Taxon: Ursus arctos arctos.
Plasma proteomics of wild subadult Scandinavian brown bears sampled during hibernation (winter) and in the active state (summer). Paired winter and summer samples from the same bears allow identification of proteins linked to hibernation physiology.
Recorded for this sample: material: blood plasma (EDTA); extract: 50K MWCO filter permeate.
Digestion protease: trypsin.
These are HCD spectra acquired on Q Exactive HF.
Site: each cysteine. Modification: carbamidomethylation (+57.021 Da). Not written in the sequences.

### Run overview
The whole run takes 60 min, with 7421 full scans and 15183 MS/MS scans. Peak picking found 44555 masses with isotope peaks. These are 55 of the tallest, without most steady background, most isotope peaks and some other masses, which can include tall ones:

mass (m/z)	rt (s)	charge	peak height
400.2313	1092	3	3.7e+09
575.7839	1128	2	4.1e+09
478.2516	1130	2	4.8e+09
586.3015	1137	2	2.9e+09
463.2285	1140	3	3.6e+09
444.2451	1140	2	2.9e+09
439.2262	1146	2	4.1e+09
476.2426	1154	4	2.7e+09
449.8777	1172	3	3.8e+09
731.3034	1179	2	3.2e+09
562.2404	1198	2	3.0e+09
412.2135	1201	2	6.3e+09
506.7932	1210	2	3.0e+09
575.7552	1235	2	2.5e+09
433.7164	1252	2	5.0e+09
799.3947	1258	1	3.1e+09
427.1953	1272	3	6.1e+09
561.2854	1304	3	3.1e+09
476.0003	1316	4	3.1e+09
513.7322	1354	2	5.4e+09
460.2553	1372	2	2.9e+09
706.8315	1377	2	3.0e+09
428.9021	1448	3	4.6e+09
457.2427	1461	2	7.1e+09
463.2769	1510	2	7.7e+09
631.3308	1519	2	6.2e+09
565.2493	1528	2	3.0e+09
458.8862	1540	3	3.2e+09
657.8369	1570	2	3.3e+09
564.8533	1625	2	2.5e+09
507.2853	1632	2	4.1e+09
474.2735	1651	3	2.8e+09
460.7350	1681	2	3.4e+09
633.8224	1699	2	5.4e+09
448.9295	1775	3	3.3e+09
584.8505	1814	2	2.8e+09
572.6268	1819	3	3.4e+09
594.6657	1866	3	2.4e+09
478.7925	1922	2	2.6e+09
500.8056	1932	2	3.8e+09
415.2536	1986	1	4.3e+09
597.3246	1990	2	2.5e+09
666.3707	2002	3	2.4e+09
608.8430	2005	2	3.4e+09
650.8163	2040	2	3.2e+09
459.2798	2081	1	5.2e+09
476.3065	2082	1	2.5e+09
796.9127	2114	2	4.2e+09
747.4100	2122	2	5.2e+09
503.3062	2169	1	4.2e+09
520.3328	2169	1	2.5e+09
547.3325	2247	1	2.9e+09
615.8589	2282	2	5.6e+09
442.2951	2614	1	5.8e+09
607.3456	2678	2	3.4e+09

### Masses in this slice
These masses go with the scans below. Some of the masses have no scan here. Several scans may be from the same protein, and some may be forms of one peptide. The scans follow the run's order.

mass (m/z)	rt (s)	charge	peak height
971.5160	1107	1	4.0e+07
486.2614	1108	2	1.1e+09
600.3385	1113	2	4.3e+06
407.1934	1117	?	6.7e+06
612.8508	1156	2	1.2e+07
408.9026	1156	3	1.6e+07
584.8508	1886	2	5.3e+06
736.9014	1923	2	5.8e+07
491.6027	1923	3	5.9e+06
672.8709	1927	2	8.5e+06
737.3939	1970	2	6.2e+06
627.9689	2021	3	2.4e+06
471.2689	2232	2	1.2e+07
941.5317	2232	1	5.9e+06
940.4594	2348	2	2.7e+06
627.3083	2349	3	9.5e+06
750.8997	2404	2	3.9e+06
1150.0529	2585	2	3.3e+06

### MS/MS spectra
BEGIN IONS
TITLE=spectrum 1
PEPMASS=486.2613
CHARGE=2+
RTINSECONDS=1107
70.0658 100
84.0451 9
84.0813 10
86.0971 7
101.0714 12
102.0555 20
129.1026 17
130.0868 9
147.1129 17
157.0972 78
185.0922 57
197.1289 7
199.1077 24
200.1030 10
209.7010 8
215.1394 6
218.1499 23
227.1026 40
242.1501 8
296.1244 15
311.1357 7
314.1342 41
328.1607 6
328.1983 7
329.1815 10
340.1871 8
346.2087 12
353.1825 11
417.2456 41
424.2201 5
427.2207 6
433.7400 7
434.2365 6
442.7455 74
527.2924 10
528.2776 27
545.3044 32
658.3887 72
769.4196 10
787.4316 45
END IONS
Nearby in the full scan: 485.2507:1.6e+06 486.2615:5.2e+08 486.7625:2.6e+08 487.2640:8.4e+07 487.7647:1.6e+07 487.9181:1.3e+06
ID: SPELQAQAK 99%
Protein: Apolipoprotein A-II (APOA2, A0A384CVS6, Ursus maritimus)
Explained peaks: immonium P = 70.0658, immonium E-H2O = 84.0451, immonium K-NH3 = 84.0813, immonium L/I = 86.0971, immonium Q = 101.0714, immonium E = 102.0555, y1-H2O = 129.1026, y1-NH3 = 130.0868, y1 = 147.1129, a2 = 157.0972, b2 = 185.0922, internal PE-CO = 199.1077, internal QA = 200.1030, y2 = 218.1499, internal PE = 227.1026, internal LQ = 242.1501, b3-H2O = 296.1244, b3 = 314.1342, internal QAQ = 328.1607, y3-H2O = 328.1983, y3-NH3 = 329.1815, internal PEL = 340.1871, y3 = 346.2087, y4 = 417.2456, b4 = 427.2207, y8-H2O++ = 433.7400, y8-NH3++ = 434.2365, y8++ = 442.7455, y5-NH3 = 528.2776, y5 = 545.3044, y6 = 658.3887, y7-H2O = 769.4196, y7 = 787.4316

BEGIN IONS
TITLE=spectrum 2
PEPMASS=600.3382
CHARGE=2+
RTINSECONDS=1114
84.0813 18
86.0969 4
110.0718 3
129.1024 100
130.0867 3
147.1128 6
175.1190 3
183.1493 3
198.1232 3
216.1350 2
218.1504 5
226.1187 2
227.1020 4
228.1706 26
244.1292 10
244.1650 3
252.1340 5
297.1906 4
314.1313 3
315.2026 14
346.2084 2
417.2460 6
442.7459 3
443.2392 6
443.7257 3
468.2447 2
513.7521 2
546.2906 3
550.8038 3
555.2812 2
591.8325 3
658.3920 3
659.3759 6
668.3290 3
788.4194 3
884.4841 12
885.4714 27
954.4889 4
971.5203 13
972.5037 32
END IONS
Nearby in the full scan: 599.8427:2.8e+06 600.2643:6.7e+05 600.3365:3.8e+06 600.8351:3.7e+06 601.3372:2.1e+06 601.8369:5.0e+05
Relative to scan 1, this peptide measures about 228.15 Da heavier. Recurring here: scan 1's y1, y2, y3 and y4.
ID: VKSPELQ(deam)AQAK 99%
Protein: Apolipoprotein A-II (APOA2, A0A384CVS6, Ursus maritimus)
Explained peaks: immonium K-NH3 = 84.0813, immonium L/I = 86.0969, y1-H2O = 129.1024, y1-NH3 = 130.0867, y1 = 147.1128, internal KS-H2O = 198.1232, internal KS = 216.1350, y2 = 218.1504, internal PE = 227.1020, b2 = 228.1706, b3-H2O = 297.1906, b3 = 315.2026, y3 = 346.2084, y4 = 417.2460, y8++ = 443.2392, y5 = 546.2906, y10++ = 550.8038, y6 = 659.3759, internal PELQ(deam)AQ = 668.3290, y7 = 788.4194, y8 = 885.4714, y9-H2O = 954.4889, y9 = 972.5037

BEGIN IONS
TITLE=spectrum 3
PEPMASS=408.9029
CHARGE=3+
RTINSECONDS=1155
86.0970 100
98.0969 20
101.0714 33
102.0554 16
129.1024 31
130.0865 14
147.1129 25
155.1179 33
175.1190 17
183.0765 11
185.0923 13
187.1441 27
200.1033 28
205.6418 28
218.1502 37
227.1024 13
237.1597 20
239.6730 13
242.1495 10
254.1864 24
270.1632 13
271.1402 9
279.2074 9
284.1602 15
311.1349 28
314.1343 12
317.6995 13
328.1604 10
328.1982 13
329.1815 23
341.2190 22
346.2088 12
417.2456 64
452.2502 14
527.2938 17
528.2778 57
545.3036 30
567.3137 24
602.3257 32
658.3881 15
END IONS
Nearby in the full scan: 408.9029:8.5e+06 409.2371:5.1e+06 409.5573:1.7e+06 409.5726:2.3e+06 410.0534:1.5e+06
Compared with scan 2, this peptide measures about 25.03 Da heavier. Shared peaks include scan 2's y1, y2, y3 and y4.
ID: (+26)-VKSPELQAQAK 85%
Protein: Apolipoprotein A-II (APOA2, A0A384CVS6, Ursus maritimus)
Explained peaks: immonium L/I = 86.0970, a1 = 98.0969, immonium Q = 101.0714, immonium E = 102.0554, y1-H2O = 129.1024, y1-NH3 = 130.0865, y1 = 147.1129, internal SP = 185.0923, internal QA = 200.1033, y2 = 218.1502, internal PE = 227.1024, b2-NH3 = 237.1597, internal LQ = 242.1495, b2 = 254.1864, internal AQA = 271.1402, b5++ = 284.1602, internal SPE = 314.1343, internal QAQ = 328.1604, y3-H2O = 328.1982, y3-NH3 = 329.1815, b3 = 341.2190, y3 = 346.2088, y4 = 417.2456, y5-NH3 = 528.2778, y5 = 545.3036, b5 = 567.3137, y6 = 658.3881

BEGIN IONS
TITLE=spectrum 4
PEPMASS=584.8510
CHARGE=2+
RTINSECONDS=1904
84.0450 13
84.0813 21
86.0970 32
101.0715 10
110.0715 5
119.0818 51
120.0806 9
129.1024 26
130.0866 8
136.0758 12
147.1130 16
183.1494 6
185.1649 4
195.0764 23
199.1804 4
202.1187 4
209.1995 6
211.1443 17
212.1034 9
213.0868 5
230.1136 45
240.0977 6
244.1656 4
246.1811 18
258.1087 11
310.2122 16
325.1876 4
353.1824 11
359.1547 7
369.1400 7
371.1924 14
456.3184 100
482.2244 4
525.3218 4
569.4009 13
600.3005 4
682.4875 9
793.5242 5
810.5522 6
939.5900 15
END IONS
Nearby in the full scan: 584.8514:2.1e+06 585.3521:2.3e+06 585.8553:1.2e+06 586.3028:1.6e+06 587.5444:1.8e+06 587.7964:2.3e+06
ID: TQEQLIPLVK 99%
Protein: Apolipoprotein A-II (APOA2, A0A384CVS6, Ursus maritimus)
Explained peaks: immonium E-H2O = 84.0450, immonium K-NH3 = 84.0813, immonium L/I = 86.0970, immonium Q = 101.0715, y1-H2O = 129.1024, y1-NH3 = 130.0866, y1 = 147.1130, internal IP-CO = 183.1494, a2 = 202.1187, internal IP = 211.1443, b2-H2O = 212.1034, b2-NH3 = 213.0868, b2 = 230.1136, internal QE-H2O = 240.0977, y2 = 246.1811, internal QE = 258.1087, internal PLV = 310.2122, internal EQL-H2O = 353.1824, b3 = 359.1547, internal EQL = 371.1924, y4 = 456.3184, y9-H2O++ = 525.3218, y5 = 569.4009, b5 = 600.3005, y6 = 682.4875, y7-NH3 = 793.5242, y7 = 810.5522, y8 = 939.5900

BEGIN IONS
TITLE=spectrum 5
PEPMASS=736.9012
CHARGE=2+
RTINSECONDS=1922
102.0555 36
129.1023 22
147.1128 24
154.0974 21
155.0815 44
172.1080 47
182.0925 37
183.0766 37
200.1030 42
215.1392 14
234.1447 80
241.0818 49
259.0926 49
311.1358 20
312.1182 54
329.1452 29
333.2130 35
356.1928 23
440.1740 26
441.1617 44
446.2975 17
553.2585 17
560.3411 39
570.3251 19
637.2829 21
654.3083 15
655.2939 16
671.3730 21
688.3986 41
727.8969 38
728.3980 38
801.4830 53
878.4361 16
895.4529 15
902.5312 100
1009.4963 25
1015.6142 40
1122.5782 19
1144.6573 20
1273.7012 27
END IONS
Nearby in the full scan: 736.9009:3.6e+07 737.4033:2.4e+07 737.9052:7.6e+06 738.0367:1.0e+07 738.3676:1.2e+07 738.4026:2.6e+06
ID: QAEELTLQNLVSK 99%
Protein: Apolipoprotein A-II (APOA2, A0A384CVS6, Ursus maritimus)
Explained peaks: immonium E = 102.0555, y1-H2O = 129.1023, y1 = 147.1128, a2 = 172.1080, b2-H2O = 182.0925, b2-NH3 = 183.0766, b2 = 200.1030, internal LT = 215.1392, y2 = 234.1447, internal EE-H2O = 241.0818, internal EE = 259.0926, b3-H2O = 311.1358, b3-NH3 = 312.1182, b3 = 329.1452, y3 = 333.2130, internal LQN = 356.1928, b4-H2O = 440.1740, b4-NH3 = 441.1617, y4 = 446.2975, b5-H2O = 553.2585, y5 = 560.3411, b6-H2O = 654.3083, b6-NH3 = 655.2939, y6-NH3 = 671.3730, y6 = 688.3986, parent-H2O++ = 727.8969, parent-H2O++ isotope = 728.3980, y7 = 801.4830, b8-H2O = 895.4529, y8 = 902.5312, b9-H2O = 1009.4963, y9 = 1015.6142, b10-H2O = 1122.5782, y10 = 1144.6573, y11 = 1273.7012

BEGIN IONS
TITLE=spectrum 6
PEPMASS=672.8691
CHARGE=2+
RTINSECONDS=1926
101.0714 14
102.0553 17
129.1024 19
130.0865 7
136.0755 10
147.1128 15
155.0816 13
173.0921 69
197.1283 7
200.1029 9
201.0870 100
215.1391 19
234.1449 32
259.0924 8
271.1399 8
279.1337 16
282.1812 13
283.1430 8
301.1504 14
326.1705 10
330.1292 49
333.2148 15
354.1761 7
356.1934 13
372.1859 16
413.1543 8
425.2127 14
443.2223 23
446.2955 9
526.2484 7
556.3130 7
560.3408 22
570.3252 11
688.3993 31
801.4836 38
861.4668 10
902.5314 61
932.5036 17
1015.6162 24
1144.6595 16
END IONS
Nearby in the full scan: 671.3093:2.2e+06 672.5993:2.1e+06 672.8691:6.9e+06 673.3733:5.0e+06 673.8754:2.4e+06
Against scan 5, this peptide measures about 128.06 Da lighter. Recurring here: scan 5's y3, y4, y5, y6, y7, y8, y9 and y10. Moved by the same mass: scan 5's b3 to 201.0870 (b2 here).
ID: AEELTLQNLVSK 99%
Protein: Apolipoprotein A-II (APOA2, A0A384CVS6, Ursus maritimus)
Explained peaks: immonium Q = 101.0714, immonium E = 102.0553, y1-H2O = 129.1024, y1-NH3 = 130.0865, y1 = 147.1128, a2 = 173.0921, internal LT-H2O = 197.1283, b2 = 201.0870, internal LT = 215.1391, y2 = 234.1449, internal EE = 259.0924, b3 = 330.1292, y3 = 333.2148, internal LQN = 356.1934, y4 = 446.2955, b5-H2O = 526.2484, y5 = 560.3408, y6 = 688.3993, y7 = 801.4836, y8 = 902.5314, y9 = 1015.6162, y10 = 1144.6595

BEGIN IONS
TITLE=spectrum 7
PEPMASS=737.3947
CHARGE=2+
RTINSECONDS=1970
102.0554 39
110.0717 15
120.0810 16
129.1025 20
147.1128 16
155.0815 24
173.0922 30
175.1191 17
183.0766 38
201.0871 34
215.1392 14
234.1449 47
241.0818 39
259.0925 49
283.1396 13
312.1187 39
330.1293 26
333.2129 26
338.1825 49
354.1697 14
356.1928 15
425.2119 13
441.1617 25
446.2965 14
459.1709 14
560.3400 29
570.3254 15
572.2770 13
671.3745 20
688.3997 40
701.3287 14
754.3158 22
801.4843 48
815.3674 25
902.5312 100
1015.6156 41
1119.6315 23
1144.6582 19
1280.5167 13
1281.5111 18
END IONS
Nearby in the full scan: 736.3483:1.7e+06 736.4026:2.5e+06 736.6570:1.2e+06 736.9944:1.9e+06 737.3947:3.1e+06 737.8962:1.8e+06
Relative to scan 5, this peptide measures about 0.99 Da heavier. Shared peaks include scan 5's y3, y4, y5, y6, y7, y8, y9 and y10. Moved by the same mass: that scan's b2 to 201.0871, b3 to 330.1293.
ID: Q(deam)AEELTLQNLVSK 99%
Protein: Apolipoprotein A-II (APOA2, A0A384CVS6, Ursus maritimus)
Explained peaks: a1 = 102.0554, y1-H2O = 129.1025, y1 = 147.1128, a2 = 173.0922, b2-H2O = 183.0766, b2 = 201.0871, internal LT = 215.1392, y2 = 234.1449, internal EE-H2O = 241.0818, internal EE = 259.0925, b3-H2O = 312.1187, b3 = 330.1293, y3 = 333.2129, internal LQN = 356.1928, b4-H2O = 441.1617, y4 = 446.2965, b4 = 459.1709, y5 = 560.3400, y6-NH3 = 671.3745, y6 = 688.3997, y7 = 801.4843, y8 = 902.5312, y9 = 1015.6156, y10 = 1144.6582

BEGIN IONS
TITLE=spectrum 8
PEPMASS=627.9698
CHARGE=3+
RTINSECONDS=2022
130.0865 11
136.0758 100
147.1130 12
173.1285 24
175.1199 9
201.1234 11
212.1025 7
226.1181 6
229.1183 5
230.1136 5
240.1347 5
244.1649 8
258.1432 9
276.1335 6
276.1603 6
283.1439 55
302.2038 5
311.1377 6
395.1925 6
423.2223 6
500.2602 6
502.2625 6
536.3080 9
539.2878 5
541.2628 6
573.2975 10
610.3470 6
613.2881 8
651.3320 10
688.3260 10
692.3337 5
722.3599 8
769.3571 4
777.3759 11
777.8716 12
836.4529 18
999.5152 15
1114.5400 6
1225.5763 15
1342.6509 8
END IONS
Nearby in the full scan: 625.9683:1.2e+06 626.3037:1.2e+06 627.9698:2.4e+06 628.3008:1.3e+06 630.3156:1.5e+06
ID: YFQTVT(fo)DYGKDLFEK 85%
Protein: Apolipoprotein A-II (APOA2, A0A384CVS6, Ursus maritimus)
Explained peaks: y1-NH3 = 130.0865, immonium Y = 136.0758, y1 = 147.1130, internal TV-CO = 173.1285, internal TV = 201.1234, internal QT-H2O = 212.1025, internal VT(fo) = 229.1183, internal QT = 230.1136, y2-H2O = 258.1432, internal FQ = 276.1335, y2 = 276.1603, a2 = 283.1439, b2 = 311.1377, y3 = 423.2223, y8++ = 500.2602, y4 = 536.3080, y10-H2O++ = 613.2881, y5 = 651.3320, y12++ = 722.3599, y13-H2O++ = 777.3759, y13-NH3++ = 777.8716, y7 = 836.4529, y8 = 999.5152, y9 = 1114.5400, y10-H2O = 1225.5763, y11 = 1342.6509

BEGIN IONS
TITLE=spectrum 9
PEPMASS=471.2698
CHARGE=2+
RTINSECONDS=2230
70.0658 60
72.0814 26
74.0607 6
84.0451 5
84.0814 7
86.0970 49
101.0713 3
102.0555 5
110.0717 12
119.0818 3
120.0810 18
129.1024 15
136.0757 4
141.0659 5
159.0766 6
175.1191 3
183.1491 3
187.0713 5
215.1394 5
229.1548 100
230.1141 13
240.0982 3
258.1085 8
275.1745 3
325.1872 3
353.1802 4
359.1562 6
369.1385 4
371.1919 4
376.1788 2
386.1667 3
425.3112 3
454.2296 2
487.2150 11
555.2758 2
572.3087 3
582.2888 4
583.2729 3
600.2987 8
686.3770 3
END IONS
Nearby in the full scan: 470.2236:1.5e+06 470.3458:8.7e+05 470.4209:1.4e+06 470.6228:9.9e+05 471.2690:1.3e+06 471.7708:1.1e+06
Compared with scan 4, this peptide measures about 227.16 Da lighter. The peaks in common include that scan's b2, b3 and b5. Moved by the same mass: scan 4's y4 to 229.1548 (y2 here).
ID: TQEQLIPL 98%
Protein: Apolipoprotein A-II (APOA2, A0A384CVS6, Ursus maritimus)
Explained peaks: immonium P = 70.0658, a1 = 74.0607, immonium E-H2O = 84.0451, immonium L/I = 86.0970, immonium Q = 101.0713, immonium E = 102.0555, y2 = 229.1548, b2 = 230.1141, internal QE-H2O = 240.0982, internal QE = 258.1085, internal EQL-H2O = 353.1802, b3 = 359.1562, internal EQL = 371.1919, internal QEQ = 386.1667, b4 = 487.2150, b5-H2O = 582.2888, b5-NH3 = 583.2729, b5 = 600.2987

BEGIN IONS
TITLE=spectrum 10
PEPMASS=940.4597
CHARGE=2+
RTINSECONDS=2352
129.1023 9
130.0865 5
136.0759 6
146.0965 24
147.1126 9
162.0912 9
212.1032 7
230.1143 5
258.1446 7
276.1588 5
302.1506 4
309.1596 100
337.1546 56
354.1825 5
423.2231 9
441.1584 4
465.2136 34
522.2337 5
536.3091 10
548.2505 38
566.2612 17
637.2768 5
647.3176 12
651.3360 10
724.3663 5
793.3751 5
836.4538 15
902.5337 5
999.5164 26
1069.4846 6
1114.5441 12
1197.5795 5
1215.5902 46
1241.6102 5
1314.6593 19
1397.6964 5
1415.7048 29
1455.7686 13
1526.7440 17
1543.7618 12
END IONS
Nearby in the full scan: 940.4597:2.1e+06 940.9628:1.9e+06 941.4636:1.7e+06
Compared with scan 8, this peptide measures about 1.98 Da lighter. The peaks in common include that scan's y1, y2, y3, y4, y5, y7, y8 and y9.
ID: (+26)-YFQTVTDYGKDLFEK 85%
Protein: Apolipoprotein A-II (APOA2, A0A384CVS6, Ursus maritimus)
Explained peaks: y1-H2O = 129.1023, y1-NH3 = 130.0865, immonium Y = 136.0759, y1 = 147.1126, a1 = 162.0912, internal QT-H2O = 212.1032, internal QT = 230.1143, y2-H2O = 258.1446, y2 = 276.1588, a2 = 309.1596, b2 = 337.1546, y3 = 423.2231, b3 = 465.2136, y4 = 536.3091, b4-H2O = 548.2505, b4 = 566.2612, b5-H2O = 647.3176, y5 = 651.3360, y7 = 836.4538, y8 = 999.5164, y9 = 1114.5441, y10-H2O = 1197.5795, y10 = 1215.5902, y11 = 1314.6593, y12-H2O = 1397.6964, y12 = 1415.7048, y13-NH3 = 1526.7440, y13 = 1543.7618

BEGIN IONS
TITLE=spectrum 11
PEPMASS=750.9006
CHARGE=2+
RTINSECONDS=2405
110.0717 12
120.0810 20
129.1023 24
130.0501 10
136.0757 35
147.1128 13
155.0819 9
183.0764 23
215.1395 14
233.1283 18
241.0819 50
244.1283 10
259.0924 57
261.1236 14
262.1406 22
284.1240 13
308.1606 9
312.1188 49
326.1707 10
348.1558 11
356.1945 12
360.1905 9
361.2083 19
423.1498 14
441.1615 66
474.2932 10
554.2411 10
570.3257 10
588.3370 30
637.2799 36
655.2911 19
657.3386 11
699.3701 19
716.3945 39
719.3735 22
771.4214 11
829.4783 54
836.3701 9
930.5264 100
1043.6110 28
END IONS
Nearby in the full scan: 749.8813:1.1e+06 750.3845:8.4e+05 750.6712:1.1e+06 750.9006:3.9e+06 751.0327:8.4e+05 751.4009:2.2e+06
Compared with scan 5, this peptide measures about 28.00 Da heavier. The peaks in common include scan 5's y1. Moved by the same mass: that scan's y2 to 262.1406, y3 to 361.2083, y4 to 474.2932, y5 to 588.3370, y6 to 716.3945.
ID: QAEELTLQNLVS(fo)K 90%
Protein: Apolipoprotein A-II (APOA2, A0A384CVS6, Ursus maritimus)
Explained peaks: y1-H2O = 129.1023, y1 = 147.1128, b2-NH3 = 183.0764, internal LT = 215.1395, internal EE-H2O = 241.0819, y2-H2O = 244.1283, internal EE = 259.0924, y2 = 262.1406, b3-NH3 = 312.1188, internal LQN = 356.1945, y3 = 361.2083, b4-NH3 = 441.1615, y4 = 474.2932, b5-NH3 = 554.2411, y5-H2O = 570.3257, y5 = 588.3370, b6-NH3 = 655.2911, y6-NH3 = 699.3701, y6 = 716.3945, y7 = 829.4783, y8 = 930.5264, y9 = 1043.6110

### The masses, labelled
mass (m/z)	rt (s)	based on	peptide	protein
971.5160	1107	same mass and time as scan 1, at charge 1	SPELQAQAK	APOA2
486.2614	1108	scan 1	SPELQAQAK	APOA2
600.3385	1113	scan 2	VKSPELQ(deam)AQAK	APOA2
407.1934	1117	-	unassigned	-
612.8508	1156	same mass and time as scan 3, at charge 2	(+26)-VKSPELQAQAK	APOA2
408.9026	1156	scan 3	(+26)-VKSPELQAQAK	APOA2
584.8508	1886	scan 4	TQEQLIPLVK	APOA2
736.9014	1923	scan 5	QAEELTLQNLVSK	APOA2
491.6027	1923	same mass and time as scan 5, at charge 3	QAEELTLQNLVSK	APOA2
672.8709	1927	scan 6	AEELTLQNLVSK	APOA2
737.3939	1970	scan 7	Q(deam)AEELTLQNLVSK	APOA2
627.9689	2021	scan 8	YFQTVT(fo)DYGKDLFEK	APOA2
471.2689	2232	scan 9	TQEQLIPL	APOA2
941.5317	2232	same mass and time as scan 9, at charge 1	TQEQLIPL	APOA2
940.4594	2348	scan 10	(+26)-YFQTVTDYGKDLFEK	APOA2
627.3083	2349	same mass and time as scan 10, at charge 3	(+26)-YFQTVTDYGKDLFEK	APOA2
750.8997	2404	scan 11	QAEELTLQNLVS(fo)K	APOA2
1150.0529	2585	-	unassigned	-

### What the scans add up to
- Scans 1, 2, 3, 4, 5, 6, 7, 8, 9, 10 and 11: 7 peptides of Apolipoprotein A-II (APOA2, A0A384CVS6, Ursus maritimus). These scans cover residues 24-62 and 68-77 of its 111 residues.